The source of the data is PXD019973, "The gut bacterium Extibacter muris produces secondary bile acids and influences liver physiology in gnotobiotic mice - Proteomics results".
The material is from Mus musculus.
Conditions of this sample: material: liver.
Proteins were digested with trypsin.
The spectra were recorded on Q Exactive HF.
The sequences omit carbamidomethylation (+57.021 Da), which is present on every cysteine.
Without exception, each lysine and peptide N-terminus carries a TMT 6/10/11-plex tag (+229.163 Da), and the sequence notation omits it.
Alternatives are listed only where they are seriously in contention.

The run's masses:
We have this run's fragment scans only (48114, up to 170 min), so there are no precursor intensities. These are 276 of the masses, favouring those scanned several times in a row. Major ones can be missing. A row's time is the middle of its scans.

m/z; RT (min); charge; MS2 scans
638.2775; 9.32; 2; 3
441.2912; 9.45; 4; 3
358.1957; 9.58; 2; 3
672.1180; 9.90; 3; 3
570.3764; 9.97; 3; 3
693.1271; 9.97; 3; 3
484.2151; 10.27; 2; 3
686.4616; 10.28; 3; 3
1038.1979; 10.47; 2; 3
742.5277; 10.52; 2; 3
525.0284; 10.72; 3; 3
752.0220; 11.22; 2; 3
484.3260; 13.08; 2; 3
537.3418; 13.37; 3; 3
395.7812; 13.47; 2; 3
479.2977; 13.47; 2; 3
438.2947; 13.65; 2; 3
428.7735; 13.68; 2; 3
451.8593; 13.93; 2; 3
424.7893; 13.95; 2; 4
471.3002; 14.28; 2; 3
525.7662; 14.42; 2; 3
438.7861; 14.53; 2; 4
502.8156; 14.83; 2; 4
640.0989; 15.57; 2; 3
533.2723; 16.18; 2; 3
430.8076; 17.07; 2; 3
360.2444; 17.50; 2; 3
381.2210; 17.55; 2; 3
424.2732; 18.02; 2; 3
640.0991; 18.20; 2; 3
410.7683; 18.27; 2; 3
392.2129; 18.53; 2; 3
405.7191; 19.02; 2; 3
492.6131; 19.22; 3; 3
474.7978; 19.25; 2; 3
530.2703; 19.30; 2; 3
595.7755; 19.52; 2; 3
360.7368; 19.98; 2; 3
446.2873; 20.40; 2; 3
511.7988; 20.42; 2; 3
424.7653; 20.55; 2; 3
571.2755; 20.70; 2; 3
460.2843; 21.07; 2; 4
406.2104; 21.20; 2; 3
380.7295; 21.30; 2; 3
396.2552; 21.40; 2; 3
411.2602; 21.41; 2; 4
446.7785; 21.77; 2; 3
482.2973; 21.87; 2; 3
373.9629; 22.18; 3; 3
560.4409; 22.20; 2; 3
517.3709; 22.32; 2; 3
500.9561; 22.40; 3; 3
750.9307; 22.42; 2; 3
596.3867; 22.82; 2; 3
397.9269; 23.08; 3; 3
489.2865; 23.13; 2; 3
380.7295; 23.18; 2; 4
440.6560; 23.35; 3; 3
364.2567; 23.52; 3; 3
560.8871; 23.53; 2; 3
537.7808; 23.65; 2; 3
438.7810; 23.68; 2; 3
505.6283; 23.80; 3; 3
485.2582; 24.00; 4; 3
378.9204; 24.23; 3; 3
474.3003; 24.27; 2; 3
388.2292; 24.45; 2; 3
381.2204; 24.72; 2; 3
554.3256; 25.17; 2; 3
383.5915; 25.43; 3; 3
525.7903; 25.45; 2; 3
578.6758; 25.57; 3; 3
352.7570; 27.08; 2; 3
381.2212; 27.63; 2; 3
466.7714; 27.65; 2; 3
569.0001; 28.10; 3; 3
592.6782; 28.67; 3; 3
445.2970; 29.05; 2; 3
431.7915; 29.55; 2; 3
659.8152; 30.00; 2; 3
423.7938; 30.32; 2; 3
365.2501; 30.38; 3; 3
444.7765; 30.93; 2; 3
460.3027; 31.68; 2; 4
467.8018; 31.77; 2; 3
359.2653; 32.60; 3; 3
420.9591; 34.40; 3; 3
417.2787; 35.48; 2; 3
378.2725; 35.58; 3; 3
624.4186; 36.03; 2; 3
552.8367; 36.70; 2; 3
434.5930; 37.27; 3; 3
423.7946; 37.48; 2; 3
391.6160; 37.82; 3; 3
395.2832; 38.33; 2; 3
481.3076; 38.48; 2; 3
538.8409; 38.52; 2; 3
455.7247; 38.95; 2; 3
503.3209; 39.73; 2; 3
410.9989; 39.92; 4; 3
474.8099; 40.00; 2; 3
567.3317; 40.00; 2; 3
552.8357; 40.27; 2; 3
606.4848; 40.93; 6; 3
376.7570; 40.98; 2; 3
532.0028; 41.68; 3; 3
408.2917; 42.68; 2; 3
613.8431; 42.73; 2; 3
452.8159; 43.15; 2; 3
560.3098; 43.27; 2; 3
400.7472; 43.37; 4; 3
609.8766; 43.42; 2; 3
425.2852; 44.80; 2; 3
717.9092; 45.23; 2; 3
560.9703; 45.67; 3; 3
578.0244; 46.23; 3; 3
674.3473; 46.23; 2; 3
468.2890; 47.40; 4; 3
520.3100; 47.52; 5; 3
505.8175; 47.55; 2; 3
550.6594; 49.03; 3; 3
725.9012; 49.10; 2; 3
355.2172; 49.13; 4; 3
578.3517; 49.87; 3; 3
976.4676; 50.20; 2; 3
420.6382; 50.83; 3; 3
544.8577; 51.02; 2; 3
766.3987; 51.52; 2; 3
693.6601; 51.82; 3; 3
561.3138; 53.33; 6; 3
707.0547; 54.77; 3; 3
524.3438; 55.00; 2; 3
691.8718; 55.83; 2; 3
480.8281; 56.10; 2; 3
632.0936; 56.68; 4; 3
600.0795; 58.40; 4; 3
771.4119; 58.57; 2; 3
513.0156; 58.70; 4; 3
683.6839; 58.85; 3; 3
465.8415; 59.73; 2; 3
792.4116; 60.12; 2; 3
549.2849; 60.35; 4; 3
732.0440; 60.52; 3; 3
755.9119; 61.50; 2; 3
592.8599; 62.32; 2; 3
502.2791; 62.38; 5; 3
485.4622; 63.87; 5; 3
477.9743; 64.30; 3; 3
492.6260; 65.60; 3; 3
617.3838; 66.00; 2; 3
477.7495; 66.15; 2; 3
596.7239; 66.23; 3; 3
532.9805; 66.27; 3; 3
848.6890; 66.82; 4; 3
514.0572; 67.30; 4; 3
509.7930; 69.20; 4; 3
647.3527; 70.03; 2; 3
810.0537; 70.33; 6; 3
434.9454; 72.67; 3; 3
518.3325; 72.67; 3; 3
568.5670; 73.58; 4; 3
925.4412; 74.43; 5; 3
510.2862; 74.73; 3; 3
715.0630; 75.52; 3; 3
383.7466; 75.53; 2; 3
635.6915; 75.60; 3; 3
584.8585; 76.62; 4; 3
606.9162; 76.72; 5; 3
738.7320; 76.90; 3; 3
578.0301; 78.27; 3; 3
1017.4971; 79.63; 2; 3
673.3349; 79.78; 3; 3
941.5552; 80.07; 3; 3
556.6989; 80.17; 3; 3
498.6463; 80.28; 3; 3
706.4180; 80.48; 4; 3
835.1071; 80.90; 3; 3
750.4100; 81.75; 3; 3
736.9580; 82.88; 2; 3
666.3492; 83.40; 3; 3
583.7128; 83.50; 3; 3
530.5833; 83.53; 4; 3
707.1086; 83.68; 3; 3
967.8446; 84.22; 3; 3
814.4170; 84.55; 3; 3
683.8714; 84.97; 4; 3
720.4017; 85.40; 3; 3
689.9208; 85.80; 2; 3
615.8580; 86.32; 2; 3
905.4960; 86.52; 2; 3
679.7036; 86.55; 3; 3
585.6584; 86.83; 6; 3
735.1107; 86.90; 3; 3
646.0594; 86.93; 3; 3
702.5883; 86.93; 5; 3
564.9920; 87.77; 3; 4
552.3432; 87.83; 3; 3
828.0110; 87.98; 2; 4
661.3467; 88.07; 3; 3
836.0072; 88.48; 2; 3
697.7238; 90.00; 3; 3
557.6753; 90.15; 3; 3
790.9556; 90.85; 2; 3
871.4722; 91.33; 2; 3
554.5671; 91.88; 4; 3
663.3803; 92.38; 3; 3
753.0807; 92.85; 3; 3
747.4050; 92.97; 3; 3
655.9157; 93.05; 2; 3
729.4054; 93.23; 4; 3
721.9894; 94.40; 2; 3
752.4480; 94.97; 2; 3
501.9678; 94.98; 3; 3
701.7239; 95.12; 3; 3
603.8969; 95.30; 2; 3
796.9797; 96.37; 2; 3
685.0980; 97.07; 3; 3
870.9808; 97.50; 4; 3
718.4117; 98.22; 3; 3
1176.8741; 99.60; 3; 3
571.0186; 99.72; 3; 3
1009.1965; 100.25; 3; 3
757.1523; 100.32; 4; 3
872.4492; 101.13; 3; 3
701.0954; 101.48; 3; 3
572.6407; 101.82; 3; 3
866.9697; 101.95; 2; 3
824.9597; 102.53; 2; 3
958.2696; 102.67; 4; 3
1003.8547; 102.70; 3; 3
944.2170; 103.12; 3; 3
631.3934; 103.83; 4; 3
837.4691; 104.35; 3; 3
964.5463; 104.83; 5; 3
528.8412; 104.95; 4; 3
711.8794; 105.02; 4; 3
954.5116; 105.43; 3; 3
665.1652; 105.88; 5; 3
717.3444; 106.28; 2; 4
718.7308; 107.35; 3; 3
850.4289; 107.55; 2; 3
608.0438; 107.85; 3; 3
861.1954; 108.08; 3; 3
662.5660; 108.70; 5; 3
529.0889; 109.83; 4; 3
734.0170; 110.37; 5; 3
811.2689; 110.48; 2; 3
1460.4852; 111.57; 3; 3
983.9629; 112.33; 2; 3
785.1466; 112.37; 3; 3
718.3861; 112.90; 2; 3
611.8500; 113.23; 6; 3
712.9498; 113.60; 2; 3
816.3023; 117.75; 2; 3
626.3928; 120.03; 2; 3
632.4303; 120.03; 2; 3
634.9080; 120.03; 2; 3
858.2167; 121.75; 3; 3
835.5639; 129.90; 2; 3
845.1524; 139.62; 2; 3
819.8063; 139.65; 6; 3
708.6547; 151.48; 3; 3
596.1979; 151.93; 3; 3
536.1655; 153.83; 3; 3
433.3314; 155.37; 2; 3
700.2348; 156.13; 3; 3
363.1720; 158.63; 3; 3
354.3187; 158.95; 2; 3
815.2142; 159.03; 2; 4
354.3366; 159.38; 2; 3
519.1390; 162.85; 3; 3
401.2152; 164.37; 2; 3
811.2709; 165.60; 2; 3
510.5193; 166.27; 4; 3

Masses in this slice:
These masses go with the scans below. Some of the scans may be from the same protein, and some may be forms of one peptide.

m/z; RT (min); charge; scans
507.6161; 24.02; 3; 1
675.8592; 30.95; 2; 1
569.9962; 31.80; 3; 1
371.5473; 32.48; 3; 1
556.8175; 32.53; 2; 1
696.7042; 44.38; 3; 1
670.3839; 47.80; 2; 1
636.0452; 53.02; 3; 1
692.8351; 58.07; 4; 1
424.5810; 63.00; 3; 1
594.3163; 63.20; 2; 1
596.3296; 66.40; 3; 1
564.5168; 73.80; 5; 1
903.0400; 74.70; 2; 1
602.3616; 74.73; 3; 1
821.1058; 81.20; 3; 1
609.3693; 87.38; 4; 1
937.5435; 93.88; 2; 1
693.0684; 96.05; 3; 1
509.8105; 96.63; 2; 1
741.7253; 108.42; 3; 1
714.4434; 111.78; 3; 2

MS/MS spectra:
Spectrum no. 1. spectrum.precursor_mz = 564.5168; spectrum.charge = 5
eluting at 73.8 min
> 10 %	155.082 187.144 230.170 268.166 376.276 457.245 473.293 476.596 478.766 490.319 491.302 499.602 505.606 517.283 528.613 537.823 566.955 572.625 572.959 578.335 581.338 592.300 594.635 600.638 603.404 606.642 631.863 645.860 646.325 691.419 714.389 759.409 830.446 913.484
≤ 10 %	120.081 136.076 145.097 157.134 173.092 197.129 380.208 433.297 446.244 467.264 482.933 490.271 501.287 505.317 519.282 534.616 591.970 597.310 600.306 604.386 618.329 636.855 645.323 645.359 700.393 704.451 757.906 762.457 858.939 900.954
Interpreted peaks:
m/z 230.170: intact tag
m/z 376.276: y(1)
m/z 473.293: y(2)-NH3
m/z 476.596: b(8)+++
m/z 490.319: y(2)
m/z 505.606: b(9)+++
m/z 534.616: b(10)+++
m/z 537.823: b(5)++
m/z 572.959: b(11)+++
m/z 581.338: b(6)++
m/z 603.404: y(3)
m/z 606.642: b(12)+++
m/z 636.855: b(7)-H2O++
m/z 645.860: b(7)++
m/z 704.451: y(4)
m/z 714.389: b(8)++
m/z 757.906: b(9)++
m/z 858.939: b(11)++
m/z 900.954: b(12)-NH3++
Candidates:
1. KVCIDSEHSSDTLLATLNK (99%)
Probable second peptide in the scan: SEAELATALSDK (3+), giving b(2) 446.244, y(2) 491.302, b(3) 517.283, y(3) 578.335, b(4) 646.325, y(4) 691.419, b(5) 759.409, y(5) 762.457, b(6) 830.446

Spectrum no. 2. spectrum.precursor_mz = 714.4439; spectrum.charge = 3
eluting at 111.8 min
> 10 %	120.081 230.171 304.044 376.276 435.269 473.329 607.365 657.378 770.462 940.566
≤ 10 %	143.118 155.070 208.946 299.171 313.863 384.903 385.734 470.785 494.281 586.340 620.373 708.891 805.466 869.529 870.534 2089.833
Interpreted peaks:
m/z 120.081: imm(F)
m/z 376.276: y(1)
m/z 385.734: b(5)++
m/z 435.269: b(6)++
m/z 473.329: y(2)
m/z 657.378: b(4)
m/z 770.462: b(5)
m/z 869.529: b(6)
Candidates:
1. DVGRIVIGLFGNVVPK (90%)

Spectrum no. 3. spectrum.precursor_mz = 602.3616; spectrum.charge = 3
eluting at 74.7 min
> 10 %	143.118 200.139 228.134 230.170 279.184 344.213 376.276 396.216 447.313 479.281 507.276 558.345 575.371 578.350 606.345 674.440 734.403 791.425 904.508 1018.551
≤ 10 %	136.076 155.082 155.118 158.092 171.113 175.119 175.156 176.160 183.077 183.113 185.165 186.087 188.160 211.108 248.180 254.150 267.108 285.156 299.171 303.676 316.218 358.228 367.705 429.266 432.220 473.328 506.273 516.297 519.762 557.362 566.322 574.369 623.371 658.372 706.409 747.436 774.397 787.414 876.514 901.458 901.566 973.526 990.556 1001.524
Interpreted peaks:
m/z 136.076: imm(Y)
m/z 143.118: int(GI-CO)
m/z 158.092: int(QG-CO)
m/z 171.113: int(GI)
m/z 186.087: int(QG)
m/z 200.139: int(VQ-CO)
m/z 228.134: int(VQ)
m/z 230.170: intact tag
m/z 285.156: int(VQG)
m/z 299.171: int(QGI)
m/z 316.218: a(1)
m/z 344.213: b(1)
m/z 376.276: y(1)
m/z 447.313: y(2)
m/z 479.281: a(2)
m/z 507.276: b(2)
m/z 557.362: y(3)-H2O
m/z 558.345: y(3)-NH3
m/z 575.371: y(3)
m/z 578.350: a(3)
m/z 606.345: b(3)
m/z 674.440: y(4)
m/z 706.409: a(4)
m/z 734.403: b(4)
m/z 774.397: b(5)-NH3
m/z 791.425: b(5)
m/z 876.514: a(6)
m/z 901.566: y(6)
m/z 904.508: b(6)
m/z 990.556: a(7)
m/z 1001.524: b(7)-NH3
m/z 1018.551: b(7)
Candidates:
1. NYVQGINLVQAK (99%)

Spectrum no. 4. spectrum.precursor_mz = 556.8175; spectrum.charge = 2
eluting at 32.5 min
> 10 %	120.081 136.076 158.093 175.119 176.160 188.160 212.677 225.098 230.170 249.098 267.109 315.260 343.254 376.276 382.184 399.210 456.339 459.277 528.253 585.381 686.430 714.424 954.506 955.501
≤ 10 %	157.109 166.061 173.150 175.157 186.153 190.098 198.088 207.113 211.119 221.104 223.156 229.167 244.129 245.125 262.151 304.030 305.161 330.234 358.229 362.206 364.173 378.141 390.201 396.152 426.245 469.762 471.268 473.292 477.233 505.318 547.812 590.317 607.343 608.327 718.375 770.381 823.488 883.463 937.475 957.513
Interpreted peaks:
m/z 157.109: y(1)-H2O
m/z 158.093: y(1)-NH3
m/z 175.119: y(1)
m/z 230.170: intact tag
m/z 245.125: y(2)-NH3
m/z 262.151: y(2)
m/z 315.260: a(1)
m/z 343.254: b(1)
m/z 378.141: int(EEH-H2O)
m/z 382.184: y(3)-NH3
m/z 396.152: int(EEH)
m/z 399.210: y(3)
m/z 426.245: b(5)++
m/z 456.339: b(2)
m/z 469.762: b(6)++
m/z 528.253: y(4)
m/z 547.812: p-H2O++
m/z 585.381: b(3)
m/z 686.430: a(4)
m/z 714.424: b(4)
m/z 770.381: y(6)
Candidates:
1. LLEEHSR (99%)

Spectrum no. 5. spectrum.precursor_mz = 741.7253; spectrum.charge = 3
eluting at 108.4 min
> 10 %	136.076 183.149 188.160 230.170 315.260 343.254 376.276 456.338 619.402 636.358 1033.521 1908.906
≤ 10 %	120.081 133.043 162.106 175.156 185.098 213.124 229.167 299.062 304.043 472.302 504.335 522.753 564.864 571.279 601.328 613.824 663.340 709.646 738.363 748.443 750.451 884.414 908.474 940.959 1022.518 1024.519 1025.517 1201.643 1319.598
Interpreted peaks:
m/z 133.043: imm(C(cam))
m/z 136.076: imm(Y)
m/z 230.170: intact tag
m/z 315.260: a(1)
m/z 343.254: b(1)
m/z 376.276: y(1)
m/z 456.338: b(2)
m/z 601.328: y(8)++
m/z 619.402: b(3)
m/z 738.363: y(10)++
m/z 748.443: b(4)
m/z 884.414: y(12)++
m/z 908.474: b(5)
m/z 940.959: y(13)++
m/z 1022.518: b(6)
m/z 1201.643: y(8)
Candidates:
1. LLYECNPIAYVMEK + a sodium ion in place of a proton (+21.982 Da) (site open) (90%)

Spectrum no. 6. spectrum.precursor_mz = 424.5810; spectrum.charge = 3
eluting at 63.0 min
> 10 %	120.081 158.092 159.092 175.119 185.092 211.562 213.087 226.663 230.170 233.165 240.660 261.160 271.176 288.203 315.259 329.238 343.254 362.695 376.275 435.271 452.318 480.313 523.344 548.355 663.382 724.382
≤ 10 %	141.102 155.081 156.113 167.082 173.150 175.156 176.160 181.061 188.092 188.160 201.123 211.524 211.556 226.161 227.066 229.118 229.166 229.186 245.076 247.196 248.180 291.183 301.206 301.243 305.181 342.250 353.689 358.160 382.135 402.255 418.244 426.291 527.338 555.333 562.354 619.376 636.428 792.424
Interpreted peaks:
m/z 120.081: imm(F)
m/z 158.092: y(1)-NH3
m/z 175.119: y(1)
m/z 201.123: int(DI-CO)
m/z 227.066: int(ED-H2O)
m/z 229.118: int(DI)
m/z 230.170: intact tag
m/z 233.165: int(IF-CO)
m/z 240.660: b(2)++
m/z 245.076: int(ED)
m/z 261.160: int(IF)
m/z 271.176: y(2)-NH3
m/z 288.203: y(2)
m/z 305.181: b(3)++
m/z 315.259: a(1)
m/z 343.254: b(1)
m/z 353.689: b(4)-H2O++
m/z 358.160: int(EDI)
m/z 362.695: b(4)++
m/z 382.135: int(HED)
m/z 418.244: y(3)-NH3
m/z 435.271: y(3)
m/z 452.318: a(2)
m/z 480.313: b(2)
m/z 548.355: y(4)
m/z 663.382: y(5)
m/z 724.382: b(4)
m/z 792.424: y(6)
Candidates:
1. LHEDIFLR (99%)

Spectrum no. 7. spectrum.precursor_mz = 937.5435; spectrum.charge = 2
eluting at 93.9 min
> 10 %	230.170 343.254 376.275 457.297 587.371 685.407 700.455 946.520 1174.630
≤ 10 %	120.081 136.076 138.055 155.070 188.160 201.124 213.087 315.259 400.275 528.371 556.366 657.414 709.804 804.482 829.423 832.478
Interpreted peaks:
m/z 120.081: imm(F)
m/z 230.170: intact tag
m/z 315.259: a(1)
m/z 343.254: b(1)
m/z 376.275: y(1)
m/z 400.275: b(2)
m/z 457.297: b(3)
m/z 528.371: a(4)
m/z 556.366: b(4)
m/z 587.371: y(3)
m/z 657.414: a(5)
m/z 685.407: b(5)
m/z 700.455: y(4)
m/z 804.482: a(6)
m/z 832.478: b(6)
m/z 946.520: b(7)
m/z 1174.630: b(9)
Candidates:
1. LGGVEFNIDLPNK (99%)

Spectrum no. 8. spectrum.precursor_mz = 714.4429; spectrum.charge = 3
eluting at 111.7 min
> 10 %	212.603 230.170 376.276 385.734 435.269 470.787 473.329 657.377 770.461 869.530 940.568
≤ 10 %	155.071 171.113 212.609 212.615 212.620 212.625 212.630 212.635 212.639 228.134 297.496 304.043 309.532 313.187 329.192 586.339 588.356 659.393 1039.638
Same precursor as scan 2 and at about the same time. The peaks in common include that scan's b(4), b(5), b(5)++, b(6), b(6)++, y(1) and y(2).
Interpreted peaks:
m/z 329.192: b(4)++
m/z 376.276: y(1)
m/z 385.734: b(5)++
m/z 435.269: b(6)++
m/z 473.329: y(2)
m/z 657.377: b(4)
m/z 770.461: b(5)
m/z 869.530: b(6)
m/z 1039.638: b(8)
Candidates:
1. DVGRIVIGLFGNVVPK (90%)

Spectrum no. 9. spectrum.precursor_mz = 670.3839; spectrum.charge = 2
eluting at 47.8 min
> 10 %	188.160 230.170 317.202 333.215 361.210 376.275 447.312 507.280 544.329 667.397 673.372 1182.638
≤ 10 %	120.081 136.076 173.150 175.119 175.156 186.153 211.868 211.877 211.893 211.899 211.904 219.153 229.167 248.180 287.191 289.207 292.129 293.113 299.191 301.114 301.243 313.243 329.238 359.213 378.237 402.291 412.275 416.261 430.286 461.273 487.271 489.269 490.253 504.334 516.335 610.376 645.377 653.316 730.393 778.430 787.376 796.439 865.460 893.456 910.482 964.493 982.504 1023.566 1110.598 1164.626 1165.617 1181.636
Interpreted peaks:
m/z 136.076: imm(Y)
m/z 230.170: intact tag
m/z 289.207: a(1)
m/z 292.129: int(GYA)
m/z 301.114: int(NEG)
m/z 317.202: b(1)
m/z 376.275: y(1)
m/z 402.291: a(2)
m/z 412.275: b(2)-H2O
m/z 430.286: b(2)
m/z 447.312: y(2)
m/z 516.335: a(3)
m/z 544.329: b(3)
m/z 610.376: y(3)
m/z 645.377: a(4)
m/z 667.397: y(4)
m/z 673.372: b(4)
m/z 730.393: b(5)
m/z 778.430: y(5)-H2O
m/z 796.439: y(5)
m/z 865.460: a(6)
m/z 893.456: b(6)
m/z 910.482: y(6)
m/z 964.493: b(7)
m/z 1023.566: y(7)
Candidates:
1. SLNEGYAK (99%)

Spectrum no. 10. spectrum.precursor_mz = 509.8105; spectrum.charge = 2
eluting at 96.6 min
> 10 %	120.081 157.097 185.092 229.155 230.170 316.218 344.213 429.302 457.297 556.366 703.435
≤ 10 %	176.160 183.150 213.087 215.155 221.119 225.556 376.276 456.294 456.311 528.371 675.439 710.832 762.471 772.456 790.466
Interpreted peaks:
m/z 120.081: imm(F)
m/z 157.097: int(SP-CO)
m/z 185.092: int(SP)
m/z 229.155: y(2)
m/z 230.170: intact tag
m/z 316.218: a(1)
m/z 344.213: b(1)
m/z 429.302: a(2)
m/z 457.297: b(2)
m/z 528.371: a(3)
m/z 556.366: b(3)
m/z 675.439: a(4)
m/z 703.435: b(4)
m/z 762.471: a(5)
m/z 772.456: b(5)-H2O
m/z 790.466: b(5)
Candidates:
1. NIVFSPL (95%)

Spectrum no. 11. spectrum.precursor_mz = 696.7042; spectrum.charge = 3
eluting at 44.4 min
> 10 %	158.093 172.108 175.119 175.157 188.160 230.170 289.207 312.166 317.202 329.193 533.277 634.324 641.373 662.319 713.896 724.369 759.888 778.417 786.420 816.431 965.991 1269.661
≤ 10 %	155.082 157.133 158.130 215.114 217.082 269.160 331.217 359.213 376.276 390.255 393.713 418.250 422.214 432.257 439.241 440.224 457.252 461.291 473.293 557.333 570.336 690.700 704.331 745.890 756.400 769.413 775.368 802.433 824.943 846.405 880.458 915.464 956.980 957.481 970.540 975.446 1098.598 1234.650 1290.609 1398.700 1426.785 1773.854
Interpreted peaks:
m/z 155.082: int(PG)
m/z 158.093: y(1)-NH3
m/z 175.119: y(1)
m/z 215.114: y(2)-NH3
m/z 217.082: int(TD)
m/z 230.170: intact tag
m/z 289.207: a(1)
m/z 312.166: y(3)-NH3
m/z 317.202: b(1)
m/z 329.193: y(3)
m/z 390.255: a(2)
m/z 418.250: b(2)
m/z 439.241: y(4)-H2O
m/z 440.224: y(4)-NH3
m/z 457.252: y(4)
m/z 473.293: int(KD)
m/z 533.277: b(3)
m/z 557.333: y(8)++
m/z 570.336: y(5)
m/z 634.324: a(4)
m/z 641.373: y(6)
m/z 662.319: b(4)
m/z 690.700: p-H2O+++
m/z 713.896: y(11)++
m/z 724.369: b(9)++
m/z 756.400: y(7)
m/z 759.888: b(10)++
m/z 769.413: y(12)-H2O++
m/z 778.417: y(12)++
m/z 786.420: int(PSEKD)
m/z 816.431: b(11)++
m/z 846.405: b(6)
m/z 880.458: b(12)++
m/z 975.446: b(7)
m/z 1426.785: y(11)
Candidates:
1. STDEPSEKDALQPGR (99%)

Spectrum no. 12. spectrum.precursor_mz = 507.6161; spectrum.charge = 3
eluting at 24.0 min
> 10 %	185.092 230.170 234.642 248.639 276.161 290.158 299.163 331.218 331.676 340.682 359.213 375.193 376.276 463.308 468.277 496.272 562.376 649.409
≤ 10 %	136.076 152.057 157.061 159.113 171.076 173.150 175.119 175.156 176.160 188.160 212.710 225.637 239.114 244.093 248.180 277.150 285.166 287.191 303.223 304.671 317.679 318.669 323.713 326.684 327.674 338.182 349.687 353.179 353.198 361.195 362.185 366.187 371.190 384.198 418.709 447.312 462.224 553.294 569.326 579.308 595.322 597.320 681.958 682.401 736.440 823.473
Interpreted peaks:
m/z 230.170: intact tag
m/z 239.114: int(HT)
m/z 248.639: b(2)++
m/z 290.158: b(3)-H2O++
m/z 299.163: b(3)++
m/z 331.218: a(1)
m/z 340.682: b(4)-H2O++
m/z 349.687: b(4)++
m/z 359.213: b(1)
m/z 376.276: y(1)
m/z 384.198: b(5)-H2O++
m/z 463.308: y(2)
m/z 468.277: a(2)
m/z 496.272: b(2)
m/z 562.376: y(3)
m/z 569.326: a(3)
m/z 579.308: b(3)-H2O
m/z 597.320: b(3)
m/z 649.409: y(4)
m/z 736.440: y(5)
m/z 823.473: y(6)
Candidates:
1. EHTTSSSVSK (99%)

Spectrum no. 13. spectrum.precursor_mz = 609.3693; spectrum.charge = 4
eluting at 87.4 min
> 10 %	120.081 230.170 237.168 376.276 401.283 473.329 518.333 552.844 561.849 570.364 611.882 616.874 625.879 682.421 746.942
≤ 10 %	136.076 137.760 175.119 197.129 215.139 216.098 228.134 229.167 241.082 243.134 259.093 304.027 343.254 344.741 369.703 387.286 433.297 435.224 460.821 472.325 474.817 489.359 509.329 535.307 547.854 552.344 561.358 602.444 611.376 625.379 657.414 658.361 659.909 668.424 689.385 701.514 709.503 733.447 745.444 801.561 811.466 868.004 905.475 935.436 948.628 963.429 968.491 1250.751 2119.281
Interpreted peaks:
m/z 120.081: imm(F)
m/z 197.129: int(TL-H2O)
m/z 215.139: int(TL)
m/z 216.098: int(SQ)
m/z 228.134: int(LN)
m/z 230.170: intact tag
m/z 237.168: y(2)++
m/z 241.082: int(EE-H2O)
m/z 243.134: int(IE)
m/z 259.093: int(EE)
m/z 344.741: b(2)++
m/z 376.276: y(1)
m/z 401.283: b(3)++
m/z 435.224: int(LFSS)
m/z 473.329: y(2)
m/z 474.817: b(4)++
m/z 509.329: b(5)-H2O++
m/z 518.333: b(5)++
m/z 552.844: b(6)-H2O++
m/z 561.849: b(6)++
m/z 616.874: b(7)-H2O++
m/z 625.879: b(7)++
m/z 682.421: b(8)++
m/z 746.942: b(9)++
m/z 801.561: b(3)
m/z 811.466: b(10)++
m/z 868.004: b(11)++
m/z 948.628: b(4)
m/z 1250.751: b(7)
Candidates:
1. KTLFSSQIEELNLPK (99%)

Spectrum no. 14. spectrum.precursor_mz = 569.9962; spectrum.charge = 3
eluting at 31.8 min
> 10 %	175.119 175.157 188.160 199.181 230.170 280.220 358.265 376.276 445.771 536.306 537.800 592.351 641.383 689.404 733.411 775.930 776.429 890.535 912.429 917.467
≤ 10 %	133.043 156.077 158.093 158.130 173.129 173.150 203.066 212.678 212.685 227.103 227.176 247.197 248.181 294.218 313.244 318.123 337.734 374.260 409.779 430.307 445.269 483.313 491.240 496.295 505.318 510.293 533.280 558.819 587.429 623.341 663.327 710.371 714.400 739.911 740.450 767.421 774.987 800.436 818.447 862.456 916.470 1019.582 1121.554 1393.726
Interpreted peaks:
m/z 230.170: intact tag
m/z 294.218: b(1)++
m/z 337.734: b(2)++
m/z 358.265: y(1)-H2O
m/z 376.276: y(1)
m/z 445.771: b(4)++
m/z 505.318: y(2)
m/z 510.293: b(5)++
m/z 558.819: b(6)++
m/z 587.429: b(1)
m/z 592.351: y(3)
m/z 689.404: y(4)
m/z 800.436: y(5)-H2O
m/z 818.447: y(5)
m/z 890.535: b(4)
m/z 1019.582: b(5)
m/z 1121.554: y(8)
Candidates:
1. KSTDEPSEK (99%)

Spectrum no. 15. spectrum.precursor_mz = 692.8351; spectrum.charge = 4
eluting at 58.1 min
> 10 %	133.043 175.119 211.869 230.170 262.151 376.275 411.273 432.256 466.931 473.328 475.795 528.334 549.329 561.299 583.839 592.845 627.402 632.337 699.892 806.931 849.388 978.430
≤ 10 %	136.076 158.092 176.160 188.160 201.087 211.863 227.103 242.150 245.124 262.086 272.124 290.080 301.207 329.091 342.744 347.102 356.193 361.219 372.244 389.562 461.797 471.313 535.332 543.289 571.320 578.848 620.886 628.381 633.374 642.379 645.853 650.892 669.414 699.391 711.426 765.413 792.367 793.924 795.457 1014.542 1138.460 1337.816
Interpreted peaks:
m/z 133.043: imm(C(cam))
m/z 158.092: y(1)-NH3
m/z 175.119: y(1)
m/z 201.087: int(AE)
m/z 230.170: intact tag
m/z 245.124: y(2)-NH3
m/z 262.086: int(TC)
m/z 262.151: y(2)
m/z 272.124: int(AEA)
m/z 290.080: int(CE)
m/z 329.091: int(CEG-H2O)
m/z 342.744: b(2)++
m/z 347.102: int(CEG)
m/z 361.219: y(3)
m/z 411.273: b(3)++
m/z 432.256: y(4)
m/z 466.931: b(8)+++
m/z 475.795: b(4)++
m/z 543.289: y(5)-H2O
m/z 549.329: b(5)++
m/z 561.299: y(5)
m/z 583.839: b(6)-H2O++
m/z 592.845: b(6)++
m/z 632.337: y(6)
m/z 633.374: b(7)-H2O++
m/z 642.379: b(7)++
m/z 699.892: b(8)++
m/z 765.413: b(9)++
m/z 792.367: y(7)
m/z 806.931: b(10)-H2O++
m/z 849.388: y(8)
m/z 978.430: y(9)
m/z 1138.460: y(10)
Candidates:
1. PKHEFSVDMTCEGCAEAVSR (99%)

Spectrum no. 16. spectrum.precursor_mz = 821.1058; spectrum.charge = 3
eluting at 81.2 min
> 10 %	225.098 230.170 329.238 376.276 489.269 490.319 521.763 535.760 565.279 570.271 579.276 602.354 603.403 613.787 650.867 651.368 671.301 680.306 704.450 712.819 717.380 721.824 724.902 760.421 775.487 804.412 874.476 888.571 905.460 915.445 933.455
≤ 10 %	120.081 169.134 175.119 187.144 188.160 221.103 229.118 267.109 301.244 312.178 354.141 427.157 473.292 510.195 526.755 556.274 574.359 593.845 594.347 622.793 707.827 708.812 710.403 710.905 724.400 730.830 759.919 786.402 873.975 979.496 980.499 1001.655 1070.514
Against scan 1, the neutral mass is about 357.25 Da lighter. The peaks in common include scan 1's y(1), y(2), y(3) and y(4). Moved by the same mass, divided by the ion's charge: scan 1's b(8)++ to 535.760 (b(7)++ here), b(9)++ to 579.276 (b(8)++ here), b(11)++ to 680.306 (b(10)++ here).
Interpreted peaks:
m/z 225.098: int(HS)
m/z 229.118: int(ID)
m/z 230.170: intact tag
m/z 267.109: int(EH)
m/z 301.244: a(1)
m/z 329.238: b(1)
m/z 354.141: int(SEH)
m/z 376.276: y(1)
m/z 427.157: int(HSSD)
m/z 473.292: y(2)-NH3
m/z 489.269: b(2)
m/z 490.319: y(2)
m/z 526.755: b(7)-H2O++
m/z 535.760: b(7)++
m/z 570.271: b(8)-H2O++
m/z 574.359: a(3)
m/z 579.276: b(8)++
m/z 602.354: b(3)
m/z 603.403: y(3)
m/z 613.787: b(9)-H2O++
m/z 622.793: b(9)++
m/z 671.301: b(10)-H2O++
m/z 680.306: b(10)++
m/z 704.450: y(4)
m/z 717.380: b(4)
m/z 721.824: b(11)-H2O++
m/z 730.830: b(11)++
m/z 775.487: y(5)
m/z 786.402: b(5)-H2O
m/z 804.412: b(5)
m/z 888.571: y(6)
m/z 905.460: a(6)
m/z 915.445: b(6)-H2O
m/z 933.455: b(6)
m/z 1001.655: y(7)
m/z 1070.514: b(7)
Candidates:
1. VCIDSEHSSDTLLATLNK (99%)

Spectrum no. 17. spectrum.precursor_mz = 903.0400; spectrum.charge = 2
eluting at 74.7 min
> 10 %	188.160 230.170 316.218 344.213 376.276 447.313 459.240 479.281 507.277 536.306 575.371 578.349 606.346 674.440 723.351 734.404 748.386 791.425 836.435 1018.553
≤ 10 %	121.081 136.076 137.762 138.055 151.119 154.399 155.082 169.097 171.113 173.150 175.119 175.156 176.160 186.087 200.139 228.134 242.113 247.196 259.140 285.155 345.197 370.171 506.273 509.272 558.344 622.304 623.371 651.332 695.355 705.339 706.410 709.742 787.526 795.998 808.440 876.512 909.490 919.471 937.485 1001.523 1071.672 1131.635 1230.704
The same neutral mass as scan 3, at another charge and at about the same time. Recurring here: that scan's b(3), b(4), b(5), b(7), y(1), y(2), y(3) and y(4).
Interpreted peaks:
m/z 136.076: imm(Y)
m/z 171.113: int(GI)
m/z 186.087: int(QG)
m/z 200.139: int(VQ-CO)
m/z 228.134: int(VQ)
m/z 230.170: intact tag
m/z 285.155: int(VQG)
m/z 316.218: a(1)
m/z 344.213: b(1)
m/z 376.276: y(1)
m/z 447.313: y(2)
m/z 479.281: a(2)
m/z 507.277: b(2)
m/z 558.344: y(3)-NH3
m/z 575.371: y(3)
m/z 578.349: a(3)
m/z 606.346: b(3)
m/z 674.440: y(4)
m/z 706.410: a(4)
m/z 734.404: b(4)
m/z 787.526: y(5)
m/z 791.425: b(5)
m/z 1001.523: b(7)-NH3
m/z 1018.553: b(7)
m/z 1071.672: y(8)
m/z 1131.635: b(8)
m/z 1230.704: b(9)
Candidates:
1. NYVQGINLVQAK (99%)

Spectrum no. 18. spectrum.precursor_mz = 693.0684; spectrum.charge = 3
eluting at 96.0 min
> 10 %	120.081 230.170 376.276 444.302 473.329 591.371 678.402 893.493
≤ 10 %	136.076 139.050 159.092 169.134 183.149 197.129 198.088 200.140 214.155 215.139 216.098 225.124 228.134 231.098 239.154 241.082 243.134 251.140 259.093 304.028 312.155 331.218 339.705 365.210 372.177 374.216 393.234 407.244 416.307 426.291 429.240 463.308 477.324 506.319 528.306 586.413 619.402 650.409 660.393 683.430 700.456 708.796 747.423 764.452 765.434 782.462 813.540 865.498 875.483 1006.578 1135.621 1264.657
Relative to scan 13, this peptide measures about 357.26 Da lighter. The peaks in common include that scan's y(1) and y(2). Shifted by that mass: that scan's b(3) to 444.302 (b(2) here), b(4) to 591.371 (b(3) here), b(7) to 893.493 (b(6) here).
Interpreted peaks:
m/z 120.081: imm(F)
m/z 198.088: int(SQ-H2O)
m/z 200.140: int(LN-CO)
m/z 215.139: int(IE-CO)
m/z 216.098: int(SQ)
m/z 225.124: int(IE-H2O)
m/z 228.134: int(LN)
m/z 230.170: intact tag
m/z 231.098: int(EE-CO)
m/z 241.082: int(EE-H2O)
m/z 243.134: int(IE)
m/z 259.093: int(EE)
m/z 331.218: b(1)
m/z 372.177: int(IEE)
m/z 376.276: y(1)
m/z 416.307: a(2)
m/z 426.291: b(2)-H2O
m/z 444.302: b(2)
m/z 473.329: y(2)
m/z 586.413: y(3)
m/z 591.371: b(3)
m/z 650.409: a(4)
m/z 660.393: b(4)-H2O
m/z 678.402: b(4)
m/z 683.430: y(4)-NH3
m/z 700.456: y(4)
m/z 747.423: b(5)-H2O
m/z 765.434: b(5)
m/z 813.540: y(5)
m/z 865.498: a(6)
m/z 875.483: b(6)-H2O
m/z 893.493: b(6)
m/z 1006.578: b(7)
m/z 1135.621: b(8)
m/z 1264.657: b(9)
Candidates:
1. TLFSSQIEELNLPK (99%)

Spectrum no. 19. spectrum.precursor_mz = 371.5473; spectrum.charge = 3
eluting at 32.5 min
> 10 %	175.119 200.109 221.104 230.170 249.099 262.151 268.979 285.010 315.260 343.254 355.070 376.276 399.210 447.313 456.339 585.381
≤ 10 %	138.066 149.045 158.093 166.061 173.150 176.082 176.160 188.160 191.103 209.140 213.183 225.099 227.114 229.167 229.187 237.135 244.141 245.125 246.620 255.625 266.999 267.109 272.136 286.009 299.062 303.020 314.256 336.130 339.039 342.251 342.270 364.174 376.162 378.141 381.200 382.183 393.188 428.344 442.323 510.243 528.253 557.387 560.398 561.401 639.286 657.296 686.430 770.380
The same neutral mass as scan 4, in a different charge state and at about the same time. Recurring here: scan 4's b(1), b(2), b(3), y(1), y(2), y(3), y(4) and y(6).
Interpreted peaks:
m/z 158.093: y(1)-NH3
m/z 175.119: y(1)
m/z 191.103: y(3)-H2O++
m/z 200.109: y(3)++
m/z 225.099: int(HS)
m/z 230.170: intact tag
m/z 244.141: y(2)-H2O
m/z 245.125: y(2)-NH3
m/z 249.099: int(EH-H2O)
m/z 255.625: y(4)-H2O++
m/z 262.151: y(2)
m/z 267.109: int(EH)
m/z 315.260: a(1)
m/z 343.254: b(1)
m/z 381.200: y(3)-H2O
m/z 382.183: y(3)-NH3
m/z 399.210: y(3)
m/z 428.344: a(2)
m/z 456.339: b(2)
m/z 510.243: y(4)-H2O
m/z 528.253: y(4)
m/z 557.387: a(3)
m/z 585.381: b(3)
m/z 639.286: y(5)-H2O
m/z 657.296: y(5)
m/z 770.380: y(6)
Candidates:
1. LLEEHSR (99%)

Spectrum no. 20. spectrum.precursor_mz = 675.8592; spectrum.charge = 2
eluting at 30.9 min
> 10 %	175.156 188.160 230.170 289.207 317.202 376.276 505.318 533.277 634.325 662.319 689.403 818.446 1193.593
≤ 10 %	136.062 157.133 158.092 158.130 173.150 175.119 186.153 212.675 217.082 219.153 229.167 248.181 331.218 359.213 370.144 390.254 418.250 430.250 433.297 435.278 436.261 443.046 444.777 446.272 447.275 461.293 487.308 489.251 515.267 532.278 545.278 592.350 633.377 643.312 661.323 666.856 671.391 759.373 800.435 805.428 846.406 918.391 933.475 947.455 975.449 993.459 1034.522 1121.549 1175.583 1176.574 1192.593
Compared with scan 14, this peptide measures about 357.26 Da lighter. The peaks in common include scan 14's y(1), y(2), y(3), y(4) and y(5). Shifted by that mass: that scan's b(4) to 533.277 (b(3) here), b(5) to 662.319 (b(4) here).
Interpreted peaks:
m/z 217.082: int(TD)
m/z 230.170: intact tag
m/z 289.207: a(1)
m/z 317.202: b(1)
m/z 376.276: y(1)
m/z 390.254: a(2)
m/z 418.250: b(2)
m/z 487.308: y(2)-H2O
m/z 505.318: y(2)
m/z 515.267: b(3)-H2O
m/z 533.277: b(3)
m/z 592.350: y(3)
m/z 634.325: a(4)
m/z 662.319: b(4)
m/z 666.856: p-H2O++
m/z 671.391: y(4)-H2O
m/z 689.403: y(4)
m/z 759.373: b(5)
m/z 800.435: y(5)-H2O
m/z 818.446: y(5)
m/z 846.406: b(6)
m/z 933.475: y(6)
m/z 947.455: a(7)
m/z 975.449: b(7)
m/z 1034.522: y(7)
Candidates:
1. STDEPSEK (99%)

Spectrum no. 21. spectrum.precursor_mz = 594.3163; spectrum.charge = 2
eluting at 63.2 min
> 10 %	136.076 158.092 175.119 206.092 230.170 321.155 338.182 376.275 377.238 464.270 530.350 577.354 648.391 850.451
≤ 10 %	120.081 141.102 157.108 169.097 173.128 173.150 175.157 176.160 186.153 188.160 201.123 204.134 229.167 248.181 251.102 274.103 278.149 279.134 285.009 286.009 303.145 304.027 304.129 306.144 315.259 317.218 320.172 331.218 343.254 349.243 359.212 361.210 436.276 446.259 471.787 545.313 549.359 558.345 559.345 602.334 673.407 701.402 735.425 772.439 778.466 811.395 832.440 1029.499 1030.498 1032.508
Interpreted peaks:
m/z 120.081: imm(F)
m/z 136.076: imm(Y)
m/z 157.108: y(1)-H2O
m/z 158.092: y(1)-NH3
m/z 173.128: int(SI-CO)
m/z 175.119: y(1)
m/z 201.123: int(SI)
m/z 230.170: intact tag
m/z 274.103: int(ASD)
m/z 306.144: y(5)++
m/z 320.172: y(2)-H2O
m/z 321.155: y(2)-NH3
m/z 338.182: y(2)
m/z 349.243: a(1)
m/z 377.238: b(1)
m/z 436.276: a(2)
m/z 446.259: b(2)-H2O
m/z 464.270: b(2)
m/z 549.359: a(3)
m/z 559.345: b(3)-H2O
m/z 577.354: b(3)
m/z 648.391: b(4)
m/z 735.425: b(5)
m/z 811.395: y(7)
m/z 832.440: b(6)-H2O
m/z 850.451: b(6)
Candidates:
1. FSIASDYR (99%)

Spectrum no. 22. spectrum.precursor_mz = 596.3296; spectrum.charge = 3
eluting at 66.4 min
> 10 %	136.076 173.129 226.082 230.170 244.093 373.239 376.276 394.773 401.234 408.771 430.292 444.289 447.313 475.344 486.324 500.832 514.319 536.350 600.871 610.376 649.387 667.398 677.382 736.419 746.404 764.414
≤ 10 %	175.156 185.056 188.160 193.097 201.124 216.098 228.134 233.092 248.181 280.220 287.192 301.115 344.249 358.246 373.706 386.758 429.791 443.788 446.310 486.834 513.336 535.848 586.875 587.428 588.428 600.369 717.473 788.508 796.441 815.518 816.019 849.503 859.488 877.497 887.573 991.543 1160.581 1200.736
Relative to scan 9, this peptide measures about 447.21 Da heavier. Recurring here: scan 9's y(1), y(2), y(3), y(4) and y(5). Moved by the same mass: scan 9's b(1) to 764.414 (b(5) here), b(2) to 877.497 (b(6) here), b(3) to 991.543 (b(7) here).
Interpreted peaks:
m/z 136.076: imm(Y)
m/z 173.129: int(SL-CO)
m/z 201.124: int(SL)
m/z 216.098: int(NE-CO)
m/z 226.082: int(NE-H2O)
m/z 228.134: int(NI)
m/z 230.170: intact tag
m/z 244.093: int(NE)
m/z 287.192: b(1)
m/z 301.115: int(NEG)
m/z 373.239: a(2)
m/z 376.276: y(1)
m/z 401.234: b(2)
m/z 447.313: y(2)
m/z 486.324: a(3)
m/z 514.319: b(3)
m/z 610.376: y(3)
m/z 649.387: y(4)-H2O
m/z 667.398: y(4)
m/z 677.382: b(4)
m/z 736.419: a(5)
m/z 746.404: b(5)-H2O
m/z 764.414: b(5)
m/z 796.441: y(5)
m/z 849.503: a(6)
m/z 859.488: b(6)-H2O
m/z 877.497: b(6)
m/z 991.543: b(7)
m/z 1160.581: b(9)-NH3
Candidates:
1. GNIYSLNEGYAK (99%)
Probable second peptide in the scan: KQTALAELVK (3+), giving y(2) 475.344, y(3) 588.428, y(4) 717.473, y(5) 788.508, b(4) 887.573, b(7) 1200.736

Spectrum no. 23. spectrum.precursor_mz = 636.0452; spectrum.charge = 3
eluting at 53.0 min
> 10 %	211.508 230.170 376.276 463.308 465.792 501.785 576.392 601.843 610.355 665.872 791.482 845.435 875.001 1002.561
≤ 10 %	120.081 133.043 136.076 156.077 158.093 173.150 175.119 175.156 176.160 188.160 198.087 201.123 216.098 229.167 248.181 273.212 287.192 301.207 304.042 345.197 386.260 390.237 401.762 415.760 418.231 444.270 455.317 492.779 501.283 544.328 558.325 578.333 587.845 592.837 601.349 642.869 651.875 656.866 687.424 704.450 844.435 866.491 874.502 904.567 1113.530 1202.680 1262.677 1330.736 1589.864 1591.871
Interpreted peaks:
m/z 198.087: int(SQ-H2O)
m/z 201.123: int(LS)
m/z 216.098: int(SQ)
m/z 230.170: intact tag
m/z 287.192: b(1)
m/z 376.276: y(1)
m/z 415.760: b(4)++
m/z 444.270: b(5)++
m/z 463.308: y(2)
m/z 492.779: b(6)-H2O++
m/z 501.785: b(6)++
m/z 544.328: int(KGE)
m/z 558.325: b(7)++
m/z 576.392: y(3)
m/z 592.837: b(8)-H2O++
m/z 601.349: int(KGEG)
m/z 601.843: b(8)++
m/z 656.866: b(9)-H2O++
m/z 665.872: b(9)++
m/z 687.424: y(4)-NH3
m/z 704.450: y(4)
m/z 791.482: y(5)
m/z 904.567: y(6)
m/z 1002.561: b(6)
m/z 1202.680: b(8)
m/z 1262.677: y(10)
m/z 1330.736: b(9)
Candidates:
1. GKGEGDLSQLSK (99%)

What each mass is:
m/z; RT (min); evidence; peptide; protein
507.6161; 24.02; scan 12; EHTTSSSVSK; Cwc15
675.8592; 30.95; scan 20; STDEPSEK; Fbp1
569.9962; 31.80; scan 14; KSTDEPSEK; Fbp1
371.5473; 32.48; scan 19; LLEEHSR; Aldh4a1 (or a close relative)
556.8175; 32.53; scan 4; LLEEHSR; Aldh4a1 (or a close relative)
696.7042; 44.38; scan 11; STDEPSEKDALQPGR; Fbp1
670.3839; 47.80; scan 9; SLNEGYAK; Fbp1 (or a close relative)
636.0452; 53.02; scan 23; GKGEGDLSQLSK; Cwc15
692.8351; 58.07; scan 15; PKHEFSVDMTCEGCAEAVSR; Atox1
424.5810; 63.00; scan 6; LHEDIFLR; Acy1
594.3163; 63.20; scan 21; FSIASDYR; Serpina3k
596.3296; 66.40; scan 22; GNIYSLNEGYAK; Fbp1
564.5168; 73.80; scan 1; KVCIDSEHSSDTLLATLNK; Atox1
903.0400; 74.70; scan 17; NYVQGINLVQAK; Mrpl12
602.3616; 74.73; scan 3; NYVQGINLVQAK; Mrpl12
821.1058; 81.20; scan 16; VCIDSEHSSDTLLATLNK; Atox1
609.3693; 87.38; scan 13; KTLFSSQIEELNLPK; Serpina3k
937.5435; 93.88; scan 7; LGGVEFNIDLPNK; Atox1
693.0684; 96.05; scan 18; TLFSSQIEELNLPK; Serpina3k
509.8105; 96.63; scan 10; NIVFSPL; Serpina3k (or a close relative)
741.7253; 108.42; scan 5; LLYECNPIAYVMEK, carrying a sodium ion in place of a proton (+21.982 Da) at an undetermined site; Fbp1
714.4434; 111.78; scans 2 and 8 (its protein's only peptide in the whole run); DVGRIVIGLFGNVVPK; Ppic (rests on one peptide)

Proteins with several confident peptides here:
- Scans 1, 7, 15 and 16: 4 peptides of Copper transport protein ATOX1 (Atox1, O08997). These scans cover residues 2-21 and 26-57 of its 68 residues.
- Scans 5, 9, 11, 14, 20 and 22: 6 peptides of Fructose-1,6-bisphosphatase 1 (Fbp1, Q9QXD6). These scans cover residues 143-158, 207-218 and 278-291 of its 338 residues. 1 of the peptides could also come from a close relative.
- Scans 10, 13, 18 and 21: 4 peptides of Serine (or cysteine) peptidase inhibitor, clade A, member 3K (Serpina3k, A0A0R4J0I1). These scans cover residues 71-77 and 300-322 of its 418 residues. 1 of the peptides could also come from a close relative.
- Scans 12 and 23: 2 peptides of Spliceosome-associated protein CWC15 homolog (Cwc15, Q9JHS9). These scans cover residues 17-28 and 82-91 of its 229 residues.